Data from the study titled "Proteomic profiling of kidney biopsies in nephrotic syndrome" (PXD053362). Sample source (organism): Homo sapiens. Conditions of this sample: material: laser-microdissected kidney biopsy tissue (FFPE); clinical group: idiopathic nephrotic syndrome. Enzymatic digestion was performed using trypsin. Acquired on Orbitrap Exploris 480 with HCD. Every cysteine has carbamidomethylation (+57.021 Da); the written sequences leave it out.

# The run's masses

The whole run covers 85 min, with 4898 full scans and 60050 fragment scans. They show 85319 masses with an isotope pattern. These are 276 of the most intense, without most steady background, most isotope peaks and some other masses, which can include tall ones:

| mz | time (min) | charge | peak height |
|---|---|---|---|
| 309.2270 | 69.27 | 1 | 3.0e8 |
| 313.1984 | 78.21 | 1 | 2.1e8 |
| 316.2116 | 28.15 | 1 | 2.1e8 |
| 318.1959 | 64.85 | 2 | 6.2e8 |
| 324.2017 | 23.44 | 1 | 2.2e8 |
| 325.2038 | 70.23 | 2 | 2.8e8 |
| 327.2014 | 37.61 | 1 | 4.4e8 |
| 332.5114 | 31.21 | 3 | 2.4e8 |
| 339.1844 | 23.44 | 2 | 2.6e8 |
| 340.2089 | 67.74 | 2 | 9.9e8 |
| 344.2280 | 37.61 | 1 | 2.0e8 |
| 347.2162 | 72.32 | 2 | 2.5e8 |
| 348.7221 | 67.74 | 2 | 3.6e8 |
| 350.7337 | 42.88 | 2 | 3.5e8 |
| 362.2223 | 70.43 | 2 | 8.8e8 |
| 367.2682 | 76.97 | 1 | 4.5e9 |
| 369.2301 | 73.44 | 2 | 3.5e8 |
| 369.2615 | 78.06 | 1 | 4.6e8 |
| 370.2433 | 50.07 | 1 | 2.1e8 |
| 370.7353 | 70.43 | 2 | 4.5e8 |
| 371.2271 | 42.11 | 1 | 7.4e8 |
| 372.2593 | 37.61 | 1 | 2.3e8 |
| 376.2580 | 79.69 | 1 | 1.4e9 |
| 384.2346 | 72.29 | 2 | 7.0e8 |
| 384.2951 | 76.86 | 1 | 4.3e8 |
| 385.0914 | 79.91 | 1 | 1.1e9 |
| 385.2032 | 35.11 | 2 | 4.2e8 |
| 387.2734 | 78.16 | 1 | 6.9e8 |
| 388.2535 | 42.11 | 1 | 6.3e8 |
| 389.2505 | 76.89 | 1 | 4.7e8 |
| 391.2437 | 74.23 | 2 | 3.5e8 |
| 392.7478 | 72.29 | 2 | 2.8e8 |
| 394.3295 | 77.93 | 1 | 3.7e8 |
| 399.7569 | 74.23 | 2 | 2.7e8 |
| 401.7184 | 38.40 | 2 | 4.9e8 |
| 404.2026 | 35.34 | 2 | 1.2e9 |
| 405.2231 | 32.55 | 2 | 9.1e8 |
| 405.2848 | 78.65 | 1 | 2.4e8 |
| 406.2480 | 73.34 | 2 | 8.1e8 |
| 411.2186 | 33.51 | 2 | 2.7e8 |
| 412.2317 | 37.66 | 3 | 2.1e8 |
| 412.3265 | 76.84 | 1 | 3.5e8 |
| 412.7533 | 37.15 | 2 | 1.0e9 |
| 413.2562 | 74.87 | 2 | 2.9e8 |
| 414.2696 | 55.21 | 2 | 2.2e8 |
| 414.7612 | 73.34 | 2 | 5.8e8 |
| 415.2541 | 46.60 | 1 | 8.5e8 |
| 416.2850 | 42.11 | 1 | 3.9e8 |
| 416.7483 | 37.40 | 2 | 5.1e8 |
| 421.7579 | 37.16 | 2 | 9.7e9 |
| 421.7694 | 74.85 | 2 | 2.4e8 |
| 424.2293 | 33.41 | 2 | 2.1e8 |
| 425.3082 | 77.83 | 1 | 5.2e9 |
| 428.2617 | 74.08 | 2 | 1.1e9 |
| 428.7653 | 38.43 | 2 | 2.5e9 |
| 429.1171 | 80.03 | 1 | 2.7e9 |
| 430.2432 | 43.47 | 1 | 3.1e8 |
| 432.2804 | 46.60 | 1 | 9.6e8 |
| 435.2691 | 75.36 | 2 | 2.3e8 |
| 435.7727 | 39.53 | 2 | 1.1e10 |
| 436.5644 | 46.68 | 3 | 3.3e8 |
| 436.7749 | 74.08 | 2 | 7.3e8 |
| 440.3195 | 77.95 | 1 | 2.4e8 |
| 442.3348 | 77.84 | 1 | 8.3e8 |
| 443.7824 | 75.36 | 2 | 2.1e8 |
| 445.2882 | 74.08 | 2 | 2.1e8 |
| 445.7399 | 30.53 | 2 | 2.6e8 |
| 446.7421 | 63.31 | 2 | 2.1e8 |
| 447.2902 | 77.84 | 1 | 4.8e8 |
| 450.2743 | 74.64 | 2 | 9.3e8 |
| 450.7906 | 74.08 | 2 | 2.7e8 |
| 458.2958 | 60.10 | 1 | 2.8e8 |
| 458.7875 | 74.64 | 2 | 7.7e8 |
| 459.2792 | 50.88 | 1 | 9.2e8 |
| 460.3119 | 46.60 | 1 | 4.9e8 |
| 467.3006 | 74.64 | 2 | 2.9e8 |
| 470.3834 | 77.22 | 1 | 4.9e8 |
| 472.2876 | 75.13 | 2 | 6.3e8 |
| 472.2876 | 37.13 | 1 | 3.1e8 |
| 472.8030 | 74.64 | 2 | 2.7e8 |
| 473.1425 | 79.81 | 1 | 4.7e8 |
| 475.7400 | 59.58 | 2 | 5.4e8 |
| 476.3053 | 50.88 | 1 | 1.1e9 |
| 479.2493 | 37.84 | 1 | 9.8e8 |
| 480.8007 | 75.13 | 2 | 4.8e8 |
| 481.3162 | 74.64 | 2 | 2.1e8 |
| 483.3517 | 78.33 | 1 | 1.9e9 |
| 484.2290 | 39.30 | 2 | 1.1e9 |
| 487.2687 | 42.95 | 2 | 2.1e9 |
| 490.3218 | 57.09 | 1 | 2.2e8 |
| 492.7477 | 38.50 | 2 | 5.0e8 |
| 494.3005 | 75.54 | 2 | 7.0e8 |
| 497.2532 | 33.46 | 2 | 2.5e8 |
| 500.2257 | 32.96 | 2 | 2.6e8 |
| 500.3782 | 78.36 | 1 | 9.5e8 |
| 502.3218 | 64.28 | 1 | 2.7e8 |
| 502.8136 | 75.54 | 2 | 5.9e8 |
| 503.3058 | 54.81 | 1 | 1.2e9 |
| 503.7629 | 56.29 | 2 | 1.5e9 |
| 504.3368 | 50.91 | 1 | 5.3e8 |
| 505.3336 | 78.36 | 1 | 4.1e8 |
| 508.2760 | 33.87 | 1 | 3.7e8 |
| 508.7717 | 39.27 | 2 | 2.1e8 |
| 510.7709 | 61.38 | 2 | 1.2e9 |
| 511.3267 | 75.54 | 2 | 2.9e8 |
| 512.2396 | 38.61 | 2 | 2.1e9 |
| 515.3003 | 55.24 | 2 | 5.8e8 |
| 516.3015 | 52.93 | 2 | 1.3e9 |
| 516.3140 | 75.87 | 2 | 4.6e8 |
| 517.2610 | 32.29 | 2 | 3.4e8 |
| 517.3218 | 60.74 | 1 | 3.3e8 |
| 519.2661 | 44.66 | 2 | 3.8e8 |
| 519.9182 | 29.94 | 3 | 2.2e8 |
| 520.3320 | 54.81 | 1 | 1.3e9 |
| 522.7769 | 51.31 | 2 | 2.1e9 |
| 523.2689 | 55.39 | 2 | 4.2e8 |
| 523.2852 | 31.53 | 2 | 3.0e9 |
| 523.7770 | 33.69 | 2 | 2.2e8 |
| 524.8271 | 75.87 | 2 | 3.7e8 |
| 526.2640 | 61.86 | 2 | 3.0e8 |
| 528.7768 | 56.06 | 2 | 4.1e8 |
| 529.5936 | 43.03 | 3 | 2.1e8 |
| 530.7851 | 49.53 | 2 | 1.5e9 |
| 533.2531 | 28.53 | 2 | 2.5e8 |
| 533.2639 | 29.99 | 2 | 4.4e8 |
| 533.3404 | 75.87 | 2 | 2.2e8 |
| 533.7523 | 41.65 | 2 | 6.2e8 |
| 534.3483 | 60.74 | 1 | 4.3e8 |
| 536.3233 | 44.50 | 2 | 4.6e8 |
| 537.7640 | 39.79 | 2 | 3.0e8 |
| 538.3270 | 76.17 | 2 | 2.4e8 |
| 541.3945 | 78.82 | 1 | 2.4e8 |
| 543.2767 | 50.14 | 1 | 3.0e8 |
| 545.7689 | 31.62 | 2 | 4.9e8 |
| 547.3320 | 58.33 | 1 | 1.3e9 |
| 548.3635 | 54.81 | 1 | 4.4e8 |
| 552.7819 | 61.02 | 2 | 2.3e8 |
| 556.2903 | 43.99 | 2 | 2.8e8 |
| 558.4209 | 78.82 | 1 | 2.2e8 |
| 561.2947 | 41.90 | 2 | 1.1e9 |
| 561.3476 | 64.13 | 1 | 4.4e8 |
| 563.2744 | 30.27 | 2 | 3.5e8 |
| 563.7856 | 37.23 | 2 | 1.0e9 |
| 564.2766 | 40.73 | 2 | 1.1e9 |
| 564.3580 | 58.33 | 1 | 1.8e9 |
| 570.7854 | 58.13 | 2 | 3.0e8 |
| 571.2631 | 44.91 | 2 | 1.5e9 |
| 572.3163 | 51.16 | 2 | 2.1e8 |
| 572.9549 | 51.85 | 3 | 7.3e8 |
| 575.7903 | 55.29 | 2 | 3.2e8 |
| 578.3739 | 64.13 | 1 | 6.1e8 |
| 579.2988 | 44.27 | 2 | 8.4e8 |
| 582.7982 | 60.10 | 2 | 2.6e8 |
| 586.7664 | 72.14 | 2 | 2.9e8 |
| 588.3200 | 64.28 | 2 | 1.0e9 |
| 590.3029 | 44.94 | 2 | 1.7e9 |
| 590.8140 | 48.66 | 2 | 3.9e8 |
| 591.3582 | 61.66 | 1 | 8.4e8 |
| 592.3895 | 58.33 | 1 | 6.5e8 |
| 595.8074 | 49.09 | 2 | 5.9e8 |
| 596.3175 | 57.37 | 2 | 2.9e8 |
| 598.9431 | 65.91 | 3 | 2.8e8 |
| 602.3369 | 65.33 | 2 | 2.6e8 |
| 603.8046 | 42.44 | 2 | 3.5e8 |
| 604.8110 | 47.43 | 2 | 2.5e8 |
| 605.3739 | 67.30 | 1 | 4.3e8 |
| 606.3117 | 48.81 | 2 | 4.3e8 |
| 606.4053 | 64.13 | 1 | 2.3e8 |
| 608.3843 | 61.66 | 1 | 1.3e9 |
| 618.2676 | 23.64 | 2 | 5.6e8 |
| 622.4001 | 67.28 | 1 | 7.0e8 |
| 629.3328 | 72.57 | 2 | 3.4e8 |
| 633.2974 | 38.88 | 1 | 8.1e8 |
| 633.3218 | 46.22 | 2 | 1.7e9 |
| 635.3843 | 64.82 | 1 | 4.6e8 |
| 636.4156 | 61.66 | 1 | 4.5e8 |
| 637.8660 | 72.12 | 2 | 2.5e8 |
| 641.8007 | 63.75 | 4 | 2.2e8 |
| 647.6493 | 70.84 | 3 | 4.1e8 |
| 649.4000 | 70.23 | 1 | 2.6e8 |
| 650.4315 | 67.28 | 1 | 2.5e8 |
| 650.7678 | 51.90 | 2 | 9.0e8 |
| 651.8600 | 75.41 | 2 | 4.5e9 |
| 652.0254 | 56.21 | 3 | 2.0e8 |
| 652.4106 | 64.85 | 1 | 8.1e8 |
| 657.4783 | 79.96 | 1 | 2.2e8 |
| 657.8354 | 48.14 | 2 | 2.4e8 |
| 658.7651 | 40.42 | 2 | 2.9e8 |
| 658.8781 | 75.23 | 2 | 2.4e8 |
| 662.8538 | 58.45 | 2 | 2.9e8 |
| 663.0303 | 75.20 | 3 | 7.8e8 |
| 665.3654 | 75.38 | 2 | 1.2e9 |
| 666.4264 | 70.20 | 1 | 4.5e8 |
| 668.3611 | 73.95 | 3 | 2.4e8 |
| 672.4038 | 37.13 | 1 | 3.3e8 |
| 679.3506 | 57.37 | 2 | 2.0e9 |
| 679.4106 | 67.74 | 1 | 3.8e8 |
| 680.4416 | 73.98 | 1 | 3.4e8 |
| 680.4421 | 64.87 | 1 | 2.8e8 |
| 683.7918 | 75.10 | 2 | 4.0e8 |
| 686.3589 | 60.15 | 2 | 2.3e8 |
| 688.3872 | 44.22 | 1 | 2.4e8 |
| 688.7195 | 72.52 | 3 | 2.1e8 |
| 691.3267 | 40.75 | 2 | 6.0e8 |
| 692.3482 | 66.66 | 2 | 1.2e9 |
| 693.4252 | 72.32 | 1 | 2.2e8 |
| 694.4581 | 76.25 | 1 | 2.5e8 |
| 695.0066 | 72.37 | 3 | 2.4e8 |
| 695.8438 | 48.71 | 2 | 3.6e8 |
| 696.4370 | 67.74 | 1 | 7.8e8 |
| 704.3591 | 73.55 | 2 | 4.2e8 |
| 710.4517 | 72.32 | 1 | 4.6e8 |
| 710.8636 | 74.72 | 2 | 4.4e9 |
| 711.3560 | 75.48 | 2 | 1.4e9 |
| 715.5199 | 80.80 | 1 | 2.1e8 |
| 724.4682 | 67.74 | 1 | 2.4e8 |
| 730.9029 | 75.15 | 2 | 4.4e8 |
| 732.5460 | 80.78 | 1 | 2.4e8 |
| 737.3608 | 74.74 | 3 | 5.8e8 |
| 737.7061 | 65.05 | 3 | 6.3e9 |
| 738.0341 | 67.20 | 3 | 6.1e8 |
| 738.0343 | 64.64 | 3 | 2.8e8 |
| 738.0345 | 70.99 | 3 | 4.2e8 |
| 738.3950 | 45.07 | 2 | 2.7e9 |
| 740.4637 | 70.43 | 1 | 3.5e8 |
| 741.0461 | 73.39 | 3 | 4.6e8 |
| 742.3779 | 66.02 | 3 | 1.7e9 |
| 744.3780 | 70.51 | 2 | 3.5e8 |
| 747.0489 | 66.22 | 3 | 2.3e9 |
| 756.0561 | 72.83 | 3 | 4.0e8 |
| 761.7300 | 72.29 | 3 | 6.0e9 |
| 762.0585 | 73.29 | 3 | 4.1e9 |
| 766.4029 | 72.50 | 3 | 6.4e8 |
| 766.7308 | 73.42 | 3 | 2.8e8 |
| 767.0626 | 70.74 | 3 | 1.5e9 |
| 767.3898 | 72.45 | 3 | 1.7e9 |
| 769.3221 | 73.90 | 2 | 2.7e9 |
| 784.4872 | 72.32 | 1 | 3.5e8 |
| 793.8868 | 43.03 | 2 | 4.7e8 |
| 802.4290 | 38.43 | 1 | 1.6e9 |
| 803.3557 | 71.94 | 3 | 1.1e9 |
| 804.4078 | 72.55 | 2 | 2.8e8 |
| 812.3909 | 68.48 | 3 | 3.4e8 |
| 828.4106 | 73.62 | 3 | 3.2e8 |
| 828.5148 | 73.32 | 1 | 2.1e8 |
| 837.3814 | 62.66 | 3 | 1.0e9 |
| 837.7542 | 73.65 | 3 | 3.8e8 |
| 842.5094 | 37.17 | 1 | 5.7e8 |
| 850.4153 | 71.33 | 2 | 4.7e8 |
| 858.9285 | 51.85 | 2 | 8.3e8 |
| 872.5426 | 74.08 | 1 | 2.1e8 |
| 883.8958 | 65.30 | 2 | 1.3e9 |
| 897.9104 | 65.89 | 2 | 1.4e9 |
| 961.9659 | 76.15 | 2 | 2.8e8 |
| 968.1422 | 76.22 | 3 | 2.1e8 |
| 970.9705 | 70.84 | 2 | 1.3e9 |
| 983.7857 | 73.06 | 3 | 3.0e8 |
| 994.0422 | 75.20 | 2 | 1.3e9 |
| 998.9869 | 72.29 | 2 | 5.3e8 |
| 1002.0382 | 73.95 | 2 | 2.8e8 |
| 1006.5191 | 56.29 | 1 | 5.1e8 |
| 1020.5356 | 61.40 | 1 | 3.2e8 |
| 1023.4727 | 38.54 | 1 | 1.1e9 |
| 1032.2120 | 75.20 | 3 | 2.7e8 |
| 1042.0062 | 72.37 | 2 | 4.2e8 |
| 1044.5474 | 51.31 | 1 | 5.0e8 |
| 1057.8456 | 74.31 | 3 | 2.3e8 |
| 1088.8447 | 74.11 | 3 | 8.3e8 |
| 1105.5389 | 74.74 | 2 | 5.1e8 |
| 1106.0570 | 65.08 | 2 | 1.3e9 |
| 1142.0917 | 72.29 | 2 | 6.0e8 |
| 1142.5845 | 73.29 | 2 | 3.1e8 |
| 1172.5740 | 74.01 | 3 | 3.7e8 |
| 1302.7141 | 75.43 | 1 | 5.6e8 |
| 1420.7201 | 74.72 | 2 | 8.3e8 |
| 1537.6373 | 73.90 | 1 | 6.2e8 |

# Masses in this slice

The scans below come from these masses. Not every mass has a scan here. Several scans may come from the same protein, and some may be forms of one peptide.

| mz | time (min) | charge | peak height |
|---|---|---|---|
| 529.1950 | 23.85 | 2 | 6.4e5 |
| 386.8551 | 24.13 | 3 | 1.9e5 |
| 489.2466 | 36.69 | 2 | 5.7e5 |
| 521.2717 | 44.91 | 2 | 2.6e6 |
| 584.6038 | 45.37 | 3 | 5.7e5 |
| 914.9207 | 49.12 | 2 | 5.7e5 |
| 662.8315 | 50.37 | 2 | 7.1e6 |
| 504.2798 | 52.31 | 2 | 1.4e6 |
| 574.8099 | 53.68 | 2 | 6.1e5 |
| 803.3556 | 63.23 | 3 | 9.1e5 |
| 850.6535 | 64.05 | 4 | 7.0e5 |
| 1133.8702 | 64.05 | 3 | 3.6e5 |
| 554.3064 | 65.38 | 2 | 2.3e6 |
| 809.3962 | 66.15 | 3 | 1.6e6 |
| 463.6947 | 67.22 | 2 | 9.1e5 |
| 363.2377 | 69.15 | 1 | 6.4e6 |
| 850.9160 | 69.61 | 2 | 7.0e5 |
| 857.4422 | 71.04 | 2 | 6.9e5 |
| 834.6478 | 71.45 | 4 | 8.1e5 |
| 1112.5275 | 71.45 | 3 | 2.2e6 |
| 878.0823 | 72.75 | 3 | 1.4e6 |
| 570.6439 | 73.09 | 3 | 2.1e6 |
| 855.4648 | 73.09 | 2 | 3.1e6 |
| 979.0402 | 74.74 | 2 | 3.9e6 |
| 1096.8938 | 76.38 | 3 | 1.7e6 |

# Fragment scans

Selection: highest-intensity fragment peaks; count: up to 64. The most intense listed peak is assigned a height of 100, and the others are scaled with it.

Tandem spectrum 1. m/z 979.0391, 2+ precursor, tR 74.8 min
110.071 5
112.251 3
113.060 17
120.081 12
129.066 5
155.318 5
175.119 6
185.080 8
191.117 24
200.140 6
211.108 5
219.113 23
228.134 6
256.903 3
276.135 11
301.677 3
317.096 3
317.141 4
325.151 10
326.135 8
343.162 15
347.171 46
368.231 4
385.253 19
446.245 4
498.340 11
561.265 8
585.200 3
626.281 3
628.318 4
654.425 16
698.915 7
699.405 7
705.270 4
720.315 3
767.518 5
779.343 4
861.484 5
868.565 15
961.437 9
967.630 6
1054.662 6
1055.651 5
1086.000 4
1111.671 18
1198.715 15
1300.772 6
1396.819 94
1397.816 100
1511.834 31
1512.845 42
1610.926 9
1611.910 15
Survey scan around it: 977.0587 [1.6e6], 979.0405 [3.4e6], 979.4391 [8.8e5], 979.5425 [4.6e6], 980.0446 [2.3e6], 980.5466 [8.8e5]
Peak annotations:
m/z 175.119: y1
m/z 385.253: y3
m/z 498.340: y4
m/z 654.425: y6
m/z 767.518: y7
m/z 868.565: y8
m/z 967.630: y9
m/z 1054.662: y10
m/z 1111.671: y11
m/z 1198.715: y12
m/z 1396.819: y14
m/z 698.915: y14^2
m/z 1511.834: y15
m/z 1610.926: y16
m/z 219.113: b2
m/z 347.171: b3
m/z 446.245: b4
m/z 561.265: b5
m/z 368.231: y3-NH3
m/z 861.484: y17-NH3^2
m/z 191.117: a2
m/z 200.140: internal-QV-CO
m/z 228.134: internal-QV
m/z 276.135: internal-FQ
m/z 343.162: internal-QVD
m/z 120.081: immonium F
m/z 1397.816: y14 iso1
m/z 1512.845: y15 iso1
First choice: AFQVDPTSGSVTLGVLPLR, 99%

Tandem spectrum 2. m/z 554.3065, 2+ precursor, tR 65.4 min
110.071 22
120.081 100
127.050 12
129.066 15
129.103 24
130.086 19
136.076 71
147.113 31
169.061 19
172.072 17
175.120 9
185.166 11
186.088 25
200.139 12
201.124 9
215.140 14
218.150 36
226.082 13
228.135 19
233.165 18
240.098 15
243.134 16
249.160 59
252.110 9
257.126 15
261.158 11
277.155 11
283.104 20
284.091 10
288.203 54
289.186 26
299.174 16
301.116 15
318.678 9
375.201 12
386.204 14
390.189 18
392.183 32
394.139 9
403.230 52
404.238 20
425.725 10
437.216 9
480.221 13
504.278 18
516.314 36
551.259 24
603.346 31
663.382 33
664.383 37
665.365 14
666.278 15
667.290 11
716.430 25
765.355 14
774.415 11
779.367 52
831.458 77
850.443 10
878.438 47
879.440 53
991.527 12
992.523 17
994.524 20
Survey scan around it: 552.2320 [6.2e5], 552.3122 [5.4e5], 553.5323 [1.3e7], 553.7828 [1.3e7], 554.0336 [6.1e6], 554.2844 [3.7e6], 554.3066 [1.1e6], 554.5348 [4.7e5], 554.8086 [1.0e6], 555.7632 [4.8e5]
Peak annotations:
m/z 175.120: y1
m/z 288.203: y2
m/z 403.230: y3
m/z 504.278: y4
m/z 603.346: y5
m/z 716.430: y6
m/z 831.458: y7
m/z 994.524: y8
m/z 277.155: b2
m/z 392.183: b3
m/z 386.204: y3-NH3
m/z 249.160: a2
m/z 136.076: immonium Y
First choice: LYDIVTDLR, 99%
Likely interfering peptide: LGEHNIDVLEGNEQFINAAK [z=4] - y1 147.113, y2 218.150, y3 289.186, b4 437.216, y5 516.314, b5 551.259, y6 663.382, b7 779.367, b8 878.438, b9 991.527

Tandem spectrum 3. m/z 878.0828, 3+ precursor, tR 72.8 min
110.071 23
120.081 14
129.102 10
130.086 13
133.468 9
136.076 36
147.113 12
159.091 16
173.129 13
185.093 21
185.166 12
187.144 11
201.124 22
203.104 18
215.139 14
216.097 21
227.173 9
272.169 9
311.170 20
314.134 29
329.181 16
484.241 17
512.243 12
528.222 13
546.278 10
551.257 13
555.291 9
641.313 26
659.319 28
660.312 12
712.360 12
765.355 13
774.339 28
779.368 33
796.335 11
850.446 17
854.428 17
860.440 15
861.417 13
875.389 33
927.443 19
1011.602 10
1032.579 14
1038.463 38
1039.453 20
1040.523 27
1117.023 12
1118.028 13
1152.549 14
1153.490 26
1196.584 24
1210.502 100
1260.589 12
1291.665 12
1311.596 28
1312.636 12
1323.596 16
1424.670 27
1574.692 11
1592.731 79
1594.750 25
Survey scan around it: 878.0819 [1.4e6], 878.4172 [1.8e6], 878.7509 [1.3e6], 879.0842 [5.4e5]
Peak annotations:
m/z 512.243: y4
m/z 659.319: y5
m/z 774.339: y6
m/z 875.389: y7
m/z 1038.463: y8
m/z 1153.490: y9
m/z 1210.502: y10
m/z 1323.596: y11
m/z 1592.731: y14
m/z 1117.023: y20^2
m/z 1152.549: y21^2
m/z 201.124: b2
m/z 329.181: b3
m/z 927.443: b9
m/z 1040.523: b10
m/z 1574.692: y14-H2O
m/z 311.170: b3-H2O
m/z 641.313: b7-H2O
m/z 1291.665: b13-H2O
m/z 173.129: a2
m/z 187.144: internal-TI-CO
m/z 215.139: internal-TI
m/z 216.097: internal-SQ
m/z 110.071: immonium H
m/z 120.081: immonium F
m/z 136.076: immonium Y
First choice: ISQASATMHLPATIGDYTDFYSSR, 99%

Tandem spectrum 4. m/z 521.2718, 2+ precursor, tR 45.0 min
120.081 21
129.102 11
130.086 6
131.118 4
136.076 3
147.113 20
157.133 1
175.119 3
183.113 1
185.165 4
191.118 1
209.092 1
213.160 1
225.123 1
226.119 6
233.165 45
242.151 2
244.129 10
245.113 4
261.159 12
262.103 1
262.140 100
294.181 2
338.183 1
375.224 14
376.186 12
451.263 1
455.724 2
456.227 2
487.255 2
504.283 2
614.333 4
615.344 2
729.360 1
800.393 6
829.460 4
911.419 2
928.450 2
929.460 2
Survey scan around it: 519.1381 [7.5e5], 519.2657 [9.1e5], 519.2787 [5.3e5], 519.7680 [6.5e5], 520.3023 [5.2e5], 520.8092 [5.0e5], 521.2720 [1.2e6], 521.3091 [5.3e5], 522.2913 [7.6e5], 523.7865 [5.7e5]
Peak annotations:
m/z 175.119: y1
m/z 338.183: y2
m/z 451.263: y3
m/z 614.333: y4
m/z 729.360: y5
m/z 800.393: y6
m/z 928.450: y7
m/z 242.151: b2
m/z 911.419: y7-NH3
m/z 455.724: y7-H2O^2
m/z 225.123: b2-NH3
m/z 136.076: immonium Y
m/z 929.460: y7 iso1
First choice: IQADYLYR, 90%

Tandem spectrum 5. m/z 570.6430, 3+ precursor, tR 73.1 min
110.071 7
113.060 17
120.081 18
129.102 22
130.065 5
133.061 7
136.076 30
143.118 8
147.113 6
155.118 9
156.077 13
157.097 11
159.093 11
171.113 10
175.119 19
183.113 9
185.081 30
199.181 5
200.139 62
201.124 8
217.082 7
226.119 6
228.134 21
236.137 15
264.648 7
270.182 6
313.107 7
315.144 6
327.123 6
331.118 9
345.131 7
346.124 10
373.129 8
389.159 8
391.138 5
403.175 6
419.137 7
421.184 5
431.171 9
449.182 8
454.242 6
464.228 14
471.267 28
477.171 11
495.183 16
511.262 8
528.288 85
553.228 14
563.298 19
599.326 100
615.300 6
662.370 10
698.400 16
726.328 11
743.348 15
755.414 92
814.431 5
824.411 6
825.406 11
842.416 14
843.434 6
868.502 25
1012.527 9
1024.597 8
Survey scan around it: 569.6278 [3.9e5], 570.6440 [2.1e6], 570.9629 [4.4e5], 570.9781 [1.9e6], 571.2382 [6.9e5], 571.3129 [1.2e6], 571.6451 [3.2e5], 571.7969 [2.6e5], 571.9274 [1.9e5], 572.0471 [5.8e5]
Peak annotations:
m/z 175.119: y1
m/z 471.267: y4
m/z 236.137: y4^2
m/z 528.288: y5
m/z 264.648: y5^2
m/z 599.326: y6
m/z 698.400: y7
m/z 755.414: y8
m/z 868.502: y9
m/z 1024.597: y11
m/z 228.134: b2
m/z 842.416: b8
m/z 1012.527: b10
m/z 454.242: y4-NH3
m/z 511.262: y5-NH3
m/z 726.328: b7-NH3
m/z 824.411: b8-H2O
m/z 825.406: b8-NH3
m/z 200.139: a2
m/z 814.431: a8
m/z 129.102: internal-GV-CO
m/z 143.118: internal-LG-CO
m/z 157.097: internal-GV
m/z 171.113: internal-LG
m/z 217.082: internal-TD
m/z 226.119: internal-PQ
m/z 270.182: internal-LGV
m/z 346.124: internal-TDE
First choice: NITDELGVLGVAGPQAR, 99%

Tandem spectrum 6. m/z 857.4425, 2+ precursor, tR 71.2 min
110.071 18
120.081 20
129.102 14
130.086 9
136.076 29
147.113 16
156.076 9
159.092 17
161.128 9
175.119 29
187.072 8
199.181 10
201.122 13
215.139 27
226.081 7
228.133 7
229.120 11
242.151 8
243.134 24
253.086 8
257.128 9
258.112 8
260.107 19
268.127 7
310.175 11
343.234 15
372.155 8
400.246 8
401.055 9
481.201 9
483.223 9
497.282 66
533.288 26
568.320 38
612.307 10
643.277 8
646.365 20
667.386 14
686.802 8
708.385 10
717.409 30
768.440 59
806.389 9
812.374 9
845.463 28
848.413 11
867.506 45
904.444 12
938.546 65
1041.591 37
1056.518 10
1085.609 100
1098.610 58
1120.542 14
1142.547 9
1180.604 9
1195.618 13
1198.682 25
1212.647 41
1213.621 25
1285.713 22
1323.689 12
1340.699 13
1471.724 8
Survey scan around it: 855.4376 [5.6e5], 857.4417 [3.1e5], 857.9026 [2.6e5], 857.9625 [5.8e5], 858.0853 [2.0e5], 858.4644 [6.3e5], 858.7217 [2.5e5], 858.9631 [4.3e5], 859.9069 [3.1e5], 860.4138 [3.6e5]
Peak annotations:
m/z 175.119: y1
m/z 533.288: y4
m/z 646.365: y5
m/z 717.409: y6
m/z 845.463: y7
m/z 1041.591: y9
m/z 1098.610: y10
m/z 1212.647: y11
m/z 1340.699: y12
m/z 243.134: b2
m/z 1195.618: y11-NH3
m/z 1323.689: y12-NH3
m/z 215.139: a2
First choice: EIMQNGPVQAIMQVR, 99%

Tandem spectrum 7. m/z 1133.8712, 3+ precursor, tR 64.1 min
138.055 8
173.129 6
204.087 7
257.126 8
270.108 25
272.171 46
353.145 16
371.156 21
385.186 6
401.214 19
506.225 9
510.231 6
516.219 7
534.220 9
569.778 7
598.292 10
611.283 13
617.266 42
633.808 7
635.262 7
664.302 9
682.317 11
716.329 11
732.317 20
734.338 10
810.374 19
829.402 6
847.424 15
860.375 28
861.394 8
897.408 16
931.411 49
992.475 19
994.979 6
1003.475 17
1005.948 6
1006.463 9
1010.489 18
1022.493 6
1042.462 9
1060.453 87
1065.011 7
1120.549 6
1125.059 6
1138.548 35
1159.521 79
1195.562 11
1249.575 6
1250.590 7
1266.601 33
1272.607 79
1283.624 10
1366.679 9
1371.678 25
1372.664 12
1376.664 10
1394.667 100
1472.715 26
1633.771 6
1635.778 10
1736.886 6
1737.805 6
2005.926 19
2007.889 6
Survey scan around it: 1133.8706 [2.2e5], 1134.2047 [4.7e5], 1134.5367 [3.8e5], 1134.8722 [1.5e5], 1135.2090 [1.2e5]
Peak annotations:
m/z 272.171: y2
m/z 401.214: y3
m/z 732.317: y6
m/z 860.375: y7
m/z 931.411: y8
m/z 1060.453: y9
m/z 1159.521: y10
m/z 1272.607: y11
m/z 1371.678: y12
m/z 1472.715: y13
m/z 1635.778: y14
m/z 2005.926: y18
m/z 1003.475: y18^2
m/z 510.231: b5
m/z 611.283: b6
m/z 682.317: b7
m/z 810.374: b8
m/z 897.408: b9
m/z 1010.489: b10
m/z 1138.548: b11
m/z 569.778: b11^2
m/z 1195.562: b12
m/z 598.292: b12^2
m/z 1266.601: b13
m/z 633.808: b13^2
m/z 1394.667: b14
m/z 664.302: b7-H2O
m/z 992.475: b10-H2O
m/z 1120.549: b11-H2O
m/z 1249.575: b13-NH3
m/z 1376.664: b14-H2O
m/z 1006.463: b20-NH3^2
m/z 1366.679: a14
m/z 257.126: internal-QGA
m/z 270.108: internal-PGD
m/z 371.156: internal-PGDT
m/z 385.186: internal-QGAQ
m/z 534.220: internal-PGDTY
First choice: SGEVHTAQSLQGAQPGDTYTVLVEAQDTDEPR, 99%

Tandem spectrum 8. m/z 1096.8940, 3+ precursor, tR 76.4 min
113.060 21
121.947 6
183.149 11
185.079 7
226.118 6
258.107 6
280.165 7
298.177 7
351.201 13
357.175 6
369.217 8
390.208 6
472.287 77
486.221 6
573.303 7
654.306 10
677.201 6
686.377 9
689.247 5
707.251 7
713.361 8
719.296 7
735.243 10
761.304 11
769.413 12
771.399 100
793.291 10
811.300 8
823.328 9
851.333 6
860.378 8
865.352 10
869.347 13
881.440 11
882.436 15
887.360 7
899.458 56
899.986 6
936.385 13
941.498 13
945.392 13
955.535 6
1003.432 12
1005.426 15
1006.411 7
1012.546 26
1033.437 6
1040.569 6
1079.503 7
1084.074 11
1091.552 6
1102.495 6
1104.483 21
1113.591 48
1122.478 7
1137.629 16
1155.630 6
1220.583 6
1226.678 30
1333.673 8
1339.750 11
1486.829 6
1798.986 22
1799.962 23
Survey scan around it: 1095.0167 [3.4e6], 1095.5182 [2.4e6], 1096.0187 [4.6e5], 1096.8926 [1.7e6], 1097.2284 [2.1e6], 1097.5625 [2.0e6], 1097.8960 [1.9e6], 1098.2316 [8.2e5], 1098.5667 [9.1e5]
Peak annotations:
m/z 472.287: y4
m/z 771.399: y7
m/z 899.458: y8
m/z 1012.546: y9
m/z 1113.591: y10
m/z 1226.678: y11
m/z 1339.750: y12
m/z 1486.829: y13
m/z 1798.986: y17
m/z 899.986: y17^2
m/z 1084.074: y21^2
m/z 357.175: b3
m/z 486.221: b4
m/z 865.352: b7
m/z 936.385: b8
m/z 1122.478: b10
m/z 881.440: y8-H2O
m/z 882.436: y8-NH3
m/z 719.296: b6-NH3
m/z 1005.426: b9-H2O
m/z 1006.411: b9-NH3
m/z 1104.483: b10-H2O
m/z 226.118: internal-QP
m/z 258.107: internal-QE
m/z 280.165: internal-PIS-H2O
m/z 298.177: internal-PIS
m/z 573.303: internal-PAGSFL
First choice: LDQESYEASVPISAPAGSFLLTIQPSDPISR, 90%

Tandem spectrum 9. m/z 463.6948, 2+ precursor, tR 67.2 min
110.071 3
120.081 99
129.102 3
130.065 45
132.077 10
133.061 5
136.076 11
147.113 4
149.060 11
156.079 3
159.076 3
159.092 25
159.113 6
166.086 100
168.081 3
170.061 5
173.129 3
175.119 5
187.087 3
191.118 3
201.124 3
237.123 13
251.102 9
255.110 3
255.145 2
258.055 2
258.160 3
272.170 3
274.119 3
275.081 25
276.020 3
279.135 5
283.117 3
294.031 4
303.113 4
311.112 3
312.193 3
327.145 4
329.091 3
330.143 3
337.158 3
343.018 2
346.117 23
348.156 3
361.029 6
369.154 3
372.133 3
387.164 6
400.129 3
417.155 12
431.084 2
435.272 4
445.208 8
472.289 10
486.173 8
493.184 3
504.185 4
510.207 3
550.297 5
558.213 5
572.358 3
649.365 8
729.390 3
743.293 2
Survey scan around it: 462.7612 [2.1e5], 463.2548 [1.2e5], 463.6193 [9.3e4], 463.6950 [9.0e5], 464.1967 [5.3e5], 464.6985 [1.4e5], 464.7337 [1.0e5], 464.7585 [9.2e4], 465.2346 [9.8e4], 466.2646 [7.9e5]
Peak annotations:
m/z 166.086: y1
m/z 237.123: y2
m/z 275.081: b2
m/z 346.117: b3
m/z 417.155: b4
m/z 504.185: b5
m/z 258.055: b2-NH3
m/z 329.091: b3-NH3
m/z 400.129: b4-NH3
m/z 486.173: b5-H2O
m/z 743.293: b7-H2O
m/z 159.076: internal-AS
m/z 274.119: internal-SW
m/z 303.113: internal-CAA
m/z 120.081: immonium F
m/z 159.092: immonium W
First choice: NCAASWAF, 99%

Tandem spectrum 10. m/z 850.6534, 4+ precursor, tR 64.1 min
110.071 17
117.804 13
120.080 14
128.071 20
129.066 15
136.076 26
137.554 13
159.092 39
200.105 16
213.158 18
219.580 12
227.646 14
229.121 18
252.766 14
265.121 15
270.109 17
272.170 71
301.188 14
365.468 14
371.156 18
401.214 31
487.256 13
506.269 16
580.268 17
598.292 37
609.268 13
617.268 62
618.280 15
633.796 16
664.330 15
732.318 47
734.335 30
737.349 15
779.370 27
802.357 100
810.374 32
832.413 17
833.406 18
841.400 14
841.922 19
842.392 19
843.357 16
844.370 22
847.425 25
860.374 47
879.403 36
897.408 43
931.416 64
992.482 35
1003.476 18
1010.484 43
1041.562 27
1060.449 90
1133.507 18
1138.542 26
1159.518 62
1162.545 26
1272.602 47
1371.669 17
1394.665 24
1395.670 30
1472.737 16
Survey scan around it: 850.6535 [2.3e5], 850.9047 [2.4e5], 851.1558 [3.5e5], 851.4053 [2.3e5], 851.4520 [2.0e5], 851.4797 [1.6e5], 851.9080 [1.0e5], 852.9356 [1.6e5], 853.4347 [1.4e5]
The same neutral mass as scan 7, at another charge and at about the same time. Shared peaks include that scan's y7, y8, y9, y10, y11, y12, y13 and y18^2.
Peak annotations:
m/z 272.170: y2
m/z 401.214: y3
m/z 732.318: y6
m/z 860.374: y7
m/z 931.416: y8
m/z 1060.449: y9
m/z 1159.518: y10
m/z 580.268: y10^2
m/z 1272.602: y11
m/z 1371.669: y12
m/z 1472.737: y13
m/z 1003.476: y18^2
m/z 810.374: b8
m/z 897.408: b9
m/z 1010.484: b10
m/z 1138.542: b11
m/z 598.292: b12^2
m/z 633.796: b13^2
m/z 1394.665: b14
m/z 843.357: y7-NH3
m/z 879.403: b9-H2O
m/z 992.482: b10-H2O
m/z 737.349: b15-H2O^2
m/z 129.066: internal-GA
m/z 200.105: internal-AQ
m/z 213.158: internal-VL
m/z 270.109: internal-PGD
m/z 371.156: internal-PGDT
m/z 110.071: immonium H
m/z 136.076: immonium Y
m/z 1395.670: b14 iso1
First choice: SGEVHTAQSLQGAQPGDTYTVLVEAQDTDEPR, 99%

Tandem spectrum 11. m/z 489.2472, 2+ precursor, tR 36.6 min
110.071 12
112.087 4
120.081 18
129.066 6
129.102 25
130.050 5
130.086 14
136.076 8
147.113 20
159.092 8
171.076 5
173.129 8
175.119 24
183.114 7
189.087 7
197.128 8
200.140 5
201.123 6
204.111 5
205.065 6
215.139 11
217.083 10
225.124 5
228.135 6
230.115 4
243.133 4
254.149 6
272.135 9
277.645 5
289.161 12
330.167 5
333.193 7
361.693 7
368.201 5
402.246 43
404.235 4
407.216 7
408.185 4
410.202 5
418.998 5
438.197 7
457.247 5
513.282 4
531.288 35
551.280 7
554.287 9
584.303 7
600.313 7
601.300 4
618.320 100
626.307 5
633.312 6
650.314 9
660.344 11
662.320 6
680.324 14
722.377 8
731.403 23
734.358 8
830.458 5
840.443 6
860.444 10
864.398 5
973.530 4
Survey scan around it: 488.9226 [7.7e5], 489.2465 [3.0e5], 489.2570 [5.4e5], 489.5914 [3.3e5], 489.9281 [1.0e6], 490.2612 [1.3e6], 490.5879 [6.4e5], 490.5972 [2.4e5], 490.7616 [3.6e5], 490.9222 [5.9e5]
Peak annotations:
m/z 147.113: y1
m/z 333.193: y2
m/z 404.235: y3
m/z 660.344: y6
m/z 830.458: y8
m/z 205.065: b2
m/z 129.102: y1-H2O
m/z 130.086: y1-NH3
m/z 407.216: y8-NH3^2
m/z 254.149: b3-CH4SO
m/z 457.247: parent-CH4SO^2
m/z 159.092: immonium W
First choice: M(+15.99)GLGQAAWK, 90%

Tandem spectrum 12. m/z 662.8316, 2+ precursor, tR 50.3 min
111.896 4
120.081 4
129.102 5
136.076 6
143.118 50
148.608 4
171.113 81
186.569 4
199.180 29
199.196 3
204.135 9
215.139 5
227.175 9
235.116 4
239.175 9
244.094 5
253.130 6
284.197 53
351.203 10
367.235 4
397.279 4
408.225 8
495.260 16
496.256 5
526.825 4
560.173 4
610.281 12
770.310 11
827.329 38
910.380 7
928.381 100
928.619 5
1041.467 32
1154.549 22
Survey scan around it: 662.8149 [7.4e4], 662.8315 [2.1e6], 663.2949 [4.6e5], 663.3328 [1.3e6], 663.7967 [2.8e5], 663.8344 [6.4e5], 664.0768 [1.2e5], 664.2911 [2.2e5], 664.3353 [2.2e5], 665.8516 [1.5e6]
Peak annotations:
m/z 204.135: y2
m/z 351.203: y3
m/z 408.225: y4
m/z 495.260: y5
m/z 610.281: y6
m/z 770.310: y7
m/z 827.329: y8
m/z 928.381: y9
m/z 1041.467: y10
m/z 1154.549: y11
m/z 171.113: b2
m/z 284.197: b3
m/z 397.279: b4
m/z 129.102: y1-H2O
m/z 910.380: y9-H2O
m/z 143.118: a2
m/z 199.180: internal-LI-CO
m/z 215.139: internal-IT
m/z 227.175: internal-LI
m/z 120.081: immonium F
First choice: AVLITGCDSGFGK, 99%

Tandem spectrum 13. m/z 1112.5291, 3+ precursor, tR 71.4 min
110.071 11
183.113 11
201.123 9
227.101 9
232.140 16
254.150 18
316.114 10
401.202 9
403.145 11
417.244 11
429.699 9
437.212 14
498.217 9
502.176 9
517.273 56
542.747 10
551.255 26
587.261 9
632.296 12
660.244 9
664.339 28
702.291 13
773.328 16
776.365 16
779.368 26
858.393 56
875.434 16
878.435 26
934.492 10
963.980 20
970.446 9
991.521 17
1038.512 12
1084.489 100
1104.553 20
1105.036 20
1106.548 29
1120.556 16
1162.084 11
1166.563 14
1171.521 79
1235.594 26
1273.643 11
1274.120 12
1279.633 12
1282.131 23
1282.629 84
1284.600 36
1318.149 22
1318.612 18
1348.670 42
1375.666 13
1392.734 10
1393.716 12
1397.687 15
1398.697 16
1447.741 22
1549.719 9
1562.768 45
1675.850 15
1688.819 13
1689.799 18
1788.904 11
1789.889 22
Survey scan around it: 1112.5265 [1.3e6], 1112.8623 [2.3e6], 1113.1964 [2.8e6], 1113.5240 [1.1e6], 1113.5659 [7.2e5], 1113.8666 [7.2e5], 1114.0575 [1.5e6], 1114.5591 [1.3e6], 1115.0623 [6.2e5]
Peak annotations:
m/z 232.140: y2
m/z 517.273: y5
m/z 632.296: y6
m/z 858.393: y8
m/z 429.699: y8^2
m/z 1084.489: y10
m/z 542.747: y10^2
m/z 1171.521: y11
m/z 1284.600: y12
m/z 1397.687: y13
m/z 1688.819: y15
m/z 1282.131: y24^2
m/z 201.123: b2
m/z 401.202: b4
m/z 587.261: b6
m/z 702.291: b7
m/z 773.328: b8
m/z 183.113: b2-H2O
m/z 254.150: b3-H2O
m/z 498.217: b5-H2O
m/z 1166.563: b23-NH3^2
m/z 227.101: internal-PE
m/z 316.114: internal-AED
m/z 403.145: internal-SAED
m/z 110.071: immonium H
m/z 1398.697: y13 iso1
First choice: LSAEDADAPGSPNSHVVYQLLSPEPEDGVEGR, 90%

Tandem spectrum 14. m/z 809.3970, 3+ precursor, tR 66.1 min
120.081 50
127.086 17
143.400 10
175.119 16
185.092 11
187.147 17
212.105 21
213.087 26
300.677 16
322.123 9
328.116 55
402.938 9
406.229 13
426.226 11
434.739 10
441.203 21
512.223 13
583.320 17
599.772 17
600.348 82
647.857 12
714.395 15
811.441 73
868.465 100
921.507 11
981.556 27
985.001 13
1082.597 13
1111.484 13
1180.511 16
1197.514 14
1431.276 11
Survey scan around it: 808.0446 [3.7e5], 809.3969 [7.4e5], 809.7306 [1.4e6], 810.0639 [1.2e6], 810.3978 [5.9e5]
Peak annotations:
m/z 175.119: y1
m/z 600.348: y5
m/z 300.677: y5^2
m/z 714.395: y6
m/z 811.441: y7
m/z 406.229: y7^2
m/z 868.465: y8
m/z 434.739: y8^2
m/z 981.556: y9
m/z 1082.597: y10
m/z 213.087: b2
m/z 328.116: b3
m/z 441.203: b4
m/z 1197.514: b12
m/z 583.320: y5-NH3
m/z 426.226: y8-NH3^2
m/z 985.001: y19-NH3^2
m/z 185.092: a2
m/z 212.105: internal-PN
m/z 120.081: immonium F
First choice: DPDLASGHGPYSFTLGPNPTVQR, 99%

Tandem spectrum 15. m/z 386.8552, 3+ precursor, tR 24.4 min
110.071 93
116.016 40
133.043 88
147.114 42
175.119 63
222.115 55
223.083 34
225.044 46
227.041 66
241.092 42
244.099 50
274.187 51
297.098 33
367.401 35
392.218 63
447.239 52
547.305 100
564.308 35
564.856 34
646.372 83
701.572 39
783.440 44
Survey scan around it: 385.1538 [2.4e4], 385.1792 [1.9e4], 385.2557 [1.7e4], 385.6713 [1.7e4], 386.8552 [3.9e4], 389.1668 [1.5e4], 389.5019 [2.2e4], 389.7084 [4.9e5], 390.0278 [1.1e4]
Peak annotations:
m/z 175.119: y1
m/z 274.187: y2
m/z 547.305: y4
m/z 646.372: y5
m/z 783.440: y6
m/z 392.218: y6^2
m/z 133.043: a1
m/z 110.071: immonium H
First choice: CSQHVCLVR, 99%

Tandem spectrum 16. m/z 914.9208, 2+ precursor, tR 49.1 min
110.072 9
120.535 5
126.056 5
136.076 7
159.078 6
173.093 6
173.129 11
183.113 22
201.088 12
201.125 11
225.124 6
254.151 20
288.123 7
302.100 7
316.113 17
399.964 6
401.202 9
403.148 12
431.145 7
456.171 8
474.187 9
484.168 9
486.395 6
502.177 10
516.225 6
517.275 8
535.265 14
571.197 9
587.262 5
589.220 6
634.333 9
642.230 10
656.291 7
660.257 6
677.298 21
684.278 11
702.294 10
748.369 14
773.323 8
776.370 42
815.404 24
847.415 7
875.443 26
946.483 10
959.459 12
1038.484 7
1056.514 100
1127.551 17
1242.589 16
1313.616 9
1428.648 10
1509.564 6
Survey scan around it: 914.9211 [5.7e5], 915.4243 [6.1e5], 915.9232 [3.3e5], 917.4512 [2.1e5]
Against scan 13, this peptide measures about 1506.74 Da lighter. The peaks in common include scan 13's b2, b4, b6, b7 and b8.
Peak annotations:
m/z 517.275: y4
m/z 815.404: y7
m/z 959.459: y9
m/z 1056.514: y10
m/z 1127.551: y11
m/z 1242.589: y12
m/z 1313.616: y13
m/z 1428.648: y14
m/z 201.125: b2
m/z 401.202: b4
m/z 516.225: b5
m/z 587.262: b6
m/z 702.294: b7
m/z 773.323: b8
m/z 1038.484: y10-H2O
m/z 183.113: b2-H2O
m/z 254.151: b3-H2O
m/z 684.278: b7-H2O
m/z 173.129: a2
m/z 159.078: internal-SA
m/z 173.093: internal-AE-CO
m/z 201.088: internal-AE
m/z 302.100: internal-DAD
m/z 316.113: internal-AED
m/z 403.148: internal-SAED
m/z 535.265: internal-PNSHV
m/z 634.333: internal-PNSHVV
m/z 110.072: immonium H
m/z 136.076: immonium Y
First choice: LSAEDADAPGSPNSHVVY, 99%

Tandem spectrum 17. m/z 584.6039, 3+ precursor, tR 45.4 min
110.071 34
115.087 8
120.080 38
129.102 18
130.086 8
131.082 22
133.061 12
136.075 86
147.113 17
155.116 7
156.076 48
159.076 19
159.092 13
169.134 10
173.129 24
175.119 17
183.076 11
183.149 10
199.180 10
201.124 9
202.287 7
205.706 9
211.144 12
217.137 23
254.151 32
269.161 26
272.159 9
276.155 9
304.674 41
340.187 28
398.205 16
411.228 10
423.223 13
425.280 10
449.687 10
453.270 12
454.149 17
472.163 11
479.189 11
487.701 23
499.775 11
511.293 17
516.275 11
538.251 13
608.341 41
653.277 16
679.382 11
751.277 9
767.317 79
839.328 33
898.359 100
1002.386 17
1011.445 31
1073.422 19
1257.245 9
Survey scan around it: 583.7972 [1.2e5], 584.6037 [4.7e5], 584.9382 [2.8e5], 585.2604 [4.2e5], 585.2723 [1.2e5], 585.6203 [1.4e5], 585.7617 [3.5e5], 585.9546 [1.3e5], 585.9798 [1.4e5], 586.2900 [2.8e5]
Peak annotations:
m/z 156.076: y1
m/z 269.161: y2
m/z 398.205: y3
m/z 511.293: y4
m/z 608.341: y5
m/z 304.674: y5^2
m/z 679.382: y6
m/z 340.187: y6^2
m/z 839.328: b8
m/z 1002.386: b9
m/z 1073.422: b10
m/z 183.076: b2-NH3
m/z 453.270: internal-PLEL
m/z 110.071: immonium H
m/z 136.075: immonium Y
First choice: AQNSHGEDYAAPLELH, 99%

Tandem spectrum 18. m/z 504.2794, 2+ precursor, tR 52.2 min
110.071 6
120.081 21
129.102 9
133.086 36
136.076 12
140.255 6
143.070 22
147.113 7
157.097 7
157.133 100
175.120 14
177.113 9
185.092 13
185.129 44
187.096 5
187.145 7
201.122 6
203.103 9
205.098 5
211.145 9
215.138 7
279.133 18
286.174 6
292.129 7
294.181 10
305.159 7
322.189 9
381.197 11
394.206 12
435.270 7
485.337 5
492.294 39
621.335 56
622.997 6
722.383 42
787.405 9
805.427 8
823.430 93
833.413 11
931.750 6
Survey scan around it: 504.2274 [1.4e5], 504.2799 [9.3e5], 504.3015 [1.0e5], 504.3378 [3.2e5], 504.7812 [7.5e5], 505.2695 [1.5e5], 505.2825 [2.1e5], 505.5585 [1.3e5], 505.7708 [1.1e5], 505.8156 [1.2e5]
Peak annotations:
m/z 175.120: y1
m/z 322.189: y2
m/z 435.270: y3
m/z 492.294: y4
m/z 621.335: y5
m/z 722.383: y6
m/z 823.430: y7
m/z 185.129: b2
m/z 286.174: b3
m/z 305.159: y2-NH3
m/z 805.427: y7-H2O
m/z 157.133: a2
m/z 185.092: internal-TT-H2O
m/z 187.145: internal-LT-CO
m/z 203.103: internal-TT
m/z 215.138: internal-LT
m/z 120.081: immonium F
First choice: ALTTEGIFR, 99%

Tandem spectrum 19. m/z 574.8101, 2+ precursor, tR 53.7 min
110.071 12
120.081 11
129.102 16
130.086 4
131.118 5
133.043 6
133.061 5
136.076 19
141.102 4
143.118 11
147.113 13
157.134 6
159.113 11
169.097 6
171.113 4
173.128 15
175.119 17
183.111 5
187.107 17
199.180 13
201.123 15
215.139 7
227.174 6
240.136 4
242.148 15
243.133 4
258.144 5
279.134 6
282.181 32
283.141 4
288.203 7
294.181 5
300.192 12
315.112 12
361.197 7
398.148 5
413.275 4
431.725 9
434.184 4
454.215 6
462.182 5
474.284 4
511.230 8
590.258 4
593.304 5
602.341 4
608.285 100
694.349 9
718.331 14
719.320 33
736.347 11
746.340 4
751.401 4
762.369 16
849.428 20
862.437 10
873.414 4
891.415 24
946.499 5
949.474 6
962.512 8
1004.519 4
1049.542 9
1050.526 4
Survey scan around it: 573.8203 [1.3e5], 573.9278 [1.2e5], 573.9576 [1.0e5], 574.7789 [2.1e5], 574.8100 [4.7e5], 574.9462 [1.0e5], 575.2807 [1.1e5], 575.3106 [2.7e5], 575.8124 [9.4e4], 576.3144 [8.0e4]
Peak annotations:
m/z 147.113: y1
m/z 294.181: y2
m/z 454.215: y3
m/z 511.230: y4
m/z 608.285: y5
m/z 736.347: y6
m/z 849.428: y7
m/z 962.512: y8
m/z 1049.542: y9
m/z 187.107: b2
m/z 300.192: b3
m/z 413.275: b4
m/z 129.102: y1-H2O
m/z 130.086: y1-NH3
m/z 719.320: y6-NH3
m/z 169.097: b2-H2O
m/z 282.181: b3-H2O
m/z 159.113: a2
m/z 173.128: internal-SI-CO
m/z 183.111: internal-SI-H2O
m/z 199.180: internal-II-CO
m/z 201.123: internal-SI
m/z 227.174: internal-II
m/z 242.148: internal-IQ
m/z 283.141: internal-QPG
m/z 315.112: internal-PGC
m/z 462.182: internal-PGCF
m/z 120.081: immonium F
m/z 133.043: immonium C(cam)
First choice: VSIIQPGCFK, 99%

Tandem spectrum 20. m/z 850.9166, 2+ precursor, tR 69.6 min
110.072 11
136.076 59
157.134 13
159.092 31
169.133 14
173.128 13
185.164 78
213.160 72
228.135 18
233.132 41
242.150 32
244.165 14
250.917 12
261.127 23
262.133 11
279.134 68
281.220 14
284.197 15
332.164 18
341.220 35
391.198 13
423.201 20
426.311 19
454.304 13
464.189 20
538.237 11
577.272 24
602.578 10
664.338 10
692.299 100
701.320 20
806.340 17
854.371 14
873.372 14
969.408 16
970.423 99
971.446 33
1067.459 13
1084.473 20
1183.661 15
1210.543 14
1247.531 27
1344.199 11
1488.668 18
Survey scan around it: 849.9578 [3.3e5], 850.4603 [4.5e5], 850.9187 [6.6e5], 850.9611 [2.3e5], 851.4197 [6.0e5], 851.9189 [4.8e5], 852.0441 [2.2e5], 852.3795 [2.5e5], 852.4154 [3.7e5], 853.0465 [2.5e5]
Peak annotations:
m/z 279.134: y2
m/z 701.320: y6
m/z 873.372: y8
m/z 970.423: y9
m/z 1084.473: y10
m/z 1247.531: y11
m/z 1488.668: y14
m/z 213.160: b2
m/z 284.197: b3
m/z 341.220: b4
m/z 454.304: b5
m/z 1067.459: y10-NH3
m/z 185.164: a2
m/z 426.311: a5
m/z 242.150: internal-LAG
m/z 391.198: internal-LYN
m/z 423.201: internal-DGHI
m/z 464.189: internal-PGDGH
m/z 577.272: internal-PGDGHI
m/z 110.072: immonium H
m/z 136.076: immonium Y
First choice: VLAGLYNPGDGHIDPY, 99%

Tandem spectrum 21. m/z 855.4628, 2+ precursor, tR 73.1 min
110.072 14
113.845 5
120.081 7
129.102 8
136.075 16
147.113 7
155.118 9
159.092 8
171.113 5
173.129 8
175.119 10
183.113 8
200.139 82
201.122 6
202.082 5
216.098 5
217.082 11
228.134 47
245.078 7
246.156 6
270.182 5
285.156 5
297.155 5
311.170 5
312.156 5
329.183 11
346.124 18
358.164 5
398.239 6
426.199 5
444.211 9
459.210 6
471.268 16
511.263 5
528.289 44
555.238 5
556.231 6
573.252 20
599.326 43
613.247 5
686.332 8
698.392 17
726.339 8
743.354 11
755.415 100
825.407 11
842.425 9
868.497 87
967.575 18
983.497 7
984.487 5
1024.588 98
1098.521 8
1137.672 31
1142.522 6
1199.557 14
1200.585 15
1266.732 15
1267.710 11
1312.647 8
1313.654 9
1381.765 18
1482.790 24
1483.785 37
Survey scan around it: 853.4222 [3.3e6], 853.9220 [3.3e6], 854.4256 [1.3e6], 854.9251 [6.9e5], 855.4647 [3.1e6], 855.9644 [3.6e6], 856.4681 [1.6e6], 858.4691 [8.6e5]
Same neutral mass as scan 5, at another charge and at about the same time. The peaks in common include scan 5's y1, y4, y5, y6, y7, y8, y9 and y11.
Peak annotations:
m/z 175.119: y1
m/z 246.156: y2
m/z 471.268: y4
m/z 528.289: y5
m/z 599.326: y6
m/z 698.392: y7
m/z 755.415: y8
m/z 868.497: y9
m/z 967.575: y10
m/z 1024.588: y11
m/z 1137.672: y12
m/z 1266.732: y13
m/z 1482.790: y15
m/z 228.134: b2
m/z 329.183: b3
m/z 444.211: b4
m/z 573.252: b5
m/z 686.332: b6
m/z 743.354: b7
m/z 842.425: b8
m/z 511.263: y5-NH3
m/z 311.170: b3-H2O
m/z 312.156: b3-NH3
m/z 426.199: b4-H2O
m/z 555.238: b5-H2O
m/z 556.231: b5-NH3
m/z 726.339: b7-NH3
m/z 825.407: b8-NH3
m/z 200.139: a2
m/z 171.113: internal-LG
m/z 217.082: internal-TD
m/z 245.078: internal-DE
m/z 270.182: internal-LGV
m/z 285.156: internal-GVAG
m/z 297.155: internal-PQA
m/z 346.124: internal-TDE
m/z 358.164: internal-DEL
m/z 459.210: internal-ITDE
m/z 1483.785: y15 iso1
First choice: NITDELGVLGVAGPQAR, 99%

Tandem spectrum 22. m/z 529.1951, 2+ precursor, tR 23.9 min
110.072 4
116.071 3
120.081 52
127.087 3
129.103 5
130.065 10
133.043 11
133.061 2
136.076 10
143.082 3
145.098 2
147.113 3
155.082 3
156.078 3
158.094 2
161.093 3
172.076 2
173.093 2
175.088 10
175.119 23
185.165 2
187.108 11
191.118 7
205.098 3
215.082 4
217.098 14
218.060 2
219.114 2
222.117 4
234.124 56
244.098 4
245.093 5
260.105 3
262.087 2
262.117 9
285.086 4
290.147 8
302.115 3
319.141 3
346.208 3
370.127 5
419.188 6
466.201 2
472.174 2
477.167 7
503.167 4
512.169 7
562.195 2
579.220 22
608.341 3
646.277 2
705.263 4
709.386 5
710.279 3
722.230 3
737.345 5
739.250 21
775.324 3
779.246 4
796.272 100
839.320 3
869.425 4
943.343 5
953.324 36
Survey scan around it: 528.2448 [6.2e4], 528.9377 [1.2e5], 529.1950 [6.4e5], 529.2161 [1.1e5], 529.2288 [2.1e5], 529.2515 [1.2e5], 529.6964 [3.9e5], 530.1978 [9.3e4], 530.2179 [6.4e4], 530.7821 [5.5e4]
Peak annotations:
m/z 175.119: y1
m/z 290.147: y2
m/z 419.188: y3
m/z 579.220: y4
m/z 739.250: y5
m/z 370.127: y5^2
m/z 796.272: y6
m/z 943.343: y7
m/z 472.174: y7^2
m/z 262.117: b2
m/z 319.141: b3
m/z 158.094: y1-NH3
m/z 562.195: y4-NH3
m/z 722.230: y5-NH3
m/z 779.246: y6-NH3
m/z 245.093: b2-NH3
m/z 302.115: b3-NH3
m/z 234.124: a2
m/z 205.098: internal-FG
m/z 218.060: internal-GC
m/z 120.081: immonium F
m/z 133.043: immonium C(cam)
First choice: NFGCCEDR, 99%

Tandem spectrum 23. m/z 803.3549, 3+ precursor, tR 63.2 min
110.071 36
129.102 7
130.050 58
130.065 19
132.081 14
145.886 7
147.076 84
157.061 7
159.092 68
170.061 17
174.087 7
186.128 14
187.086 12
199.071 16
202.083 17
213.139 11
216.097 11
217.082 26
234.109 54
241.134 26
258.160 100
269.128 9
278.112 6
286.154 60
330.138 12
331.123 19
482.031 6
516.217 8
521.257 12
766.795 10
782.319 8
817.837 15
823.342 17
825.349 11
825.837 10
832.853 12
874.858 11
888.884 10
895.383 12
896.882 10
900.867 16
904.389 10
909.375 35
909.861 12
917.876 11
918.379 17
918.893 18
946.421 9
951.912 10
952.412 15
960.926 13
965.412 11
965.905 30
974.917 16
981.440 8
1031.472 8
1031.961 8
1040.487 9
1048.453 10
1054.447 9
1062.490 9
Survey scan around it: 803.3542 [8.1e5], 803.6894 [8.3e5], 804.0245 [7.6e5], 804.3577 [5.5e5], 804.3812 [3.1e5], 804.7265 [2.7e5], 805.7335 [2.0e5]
Peak annotations: -
First choice: unassigned

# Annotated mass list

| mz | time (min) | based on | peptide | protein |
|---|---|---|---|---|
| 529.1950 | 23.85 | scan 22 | NFGCCEDR | TINAG |
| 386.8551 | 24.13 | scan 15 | CSQHVCLVR | TINAG |
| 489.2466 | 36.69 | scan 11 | M(+15.99)GLGQAAWK | FAH |
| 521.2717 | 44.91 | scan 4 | IQADYLYR | NDUFS8 |
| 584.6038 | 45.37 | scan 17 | AQNSHGEDYAAPLELH | CDH16 |
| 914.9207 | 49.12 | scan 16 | LSAEDADAPGSPNSHVVY | CDH16 |
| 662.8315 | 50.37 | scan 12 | AVLITGCDSGFGK | HSD11B2 |
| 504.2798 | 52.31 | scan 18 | ALTTEGIFR | ARHGAP1 |
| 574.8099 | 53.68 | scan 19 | VSIIQPGCFK | HSD11B2 |
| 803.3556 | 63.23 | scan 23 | not assigned | - |
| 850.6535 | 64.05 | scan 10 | SGEVHTAQSLQGAQPGDTYTVLVEAQDTDEPR | CDH16 |
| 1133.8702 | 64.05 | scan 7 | SGEVHTAQSLQGAQPGDTYTVLVEAQDTDEPR | CDH16 |
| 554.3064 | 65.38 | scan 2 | LYDIVTDLR | D2HGDH |
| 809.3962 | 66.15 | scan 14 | DPDLASGHGPYSFTLGPNPTVQR | CDH16 |
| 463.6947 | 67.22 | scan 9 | NCAASWAF | TINAG |
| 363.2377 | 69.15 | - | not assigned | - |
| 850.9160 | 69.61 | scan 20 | VLAGLYNPGDGHIDPY | DMGDH |
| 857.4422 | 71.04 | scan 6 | EIMQNGPVQAIMQVR | TINAG |
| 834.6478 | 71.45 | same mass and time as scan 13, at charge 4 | LSAEDADAPGSPNSHVVYQLLSPEPEDGVEGR | CDH16 |
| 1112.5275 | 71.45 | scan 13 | LSAEDADAPGSPNSHVVYQLLSPEPEDGVEGR | CDH16 |
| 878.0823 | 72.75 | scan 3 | ISQASATMHLPATIGDYTDFYSSR | FAH |
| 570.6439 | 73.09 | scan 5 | NITDELGVLGVAGPQAR | DMGDH |
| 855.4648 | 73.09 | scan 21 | NITDELGVLGVAGPQAR | DMGDH |
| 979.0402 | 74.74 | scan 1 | AFQVDPTSGSVTLGVLPLR | CDH16 |
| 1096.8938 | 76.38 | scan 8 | LDQESYEASVPISAPAGSFLLTIQPSDPISR | CDH16 |

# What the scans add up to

- Scans 1, 7, 8, 10, 13, 14, 16 and 17: 7 peptides of Cadherin-16 (CDH16, O75309). These scans cover residues 308-323, 358-408, 564-594, 614-645 and 692-714 of its 829 residues.
- Scans 3 and 11: 2 peptides of Fumarylacetoacetase (FAH, P16930). These scans cover residues 71-79 and 108-131 of its 419 residues.
- Scans 5, 20 and 21: 2 peptides of Dimethylglycine dehydrogenase, mitochondrial (DMGDH, Q9UI17). These scans cover residues 181-196 and 622-638 of its 866 residues.
- Scans 6, 9, 15 and 22: 4 peptides of Tubulointerstitial nephritis antigen (TINAG, Q9UJW2). These scans cover residues 59-66, 149-157, 239-246 and 367-381 of its 476 residues.
- Scans 12 and 19: 2 peptides of 11-beta-hydroxysteroid dehydrogenase type 2 (HSD11B2, P80365). These scans cover residues 84-96 and 257-266 of its 405 residues.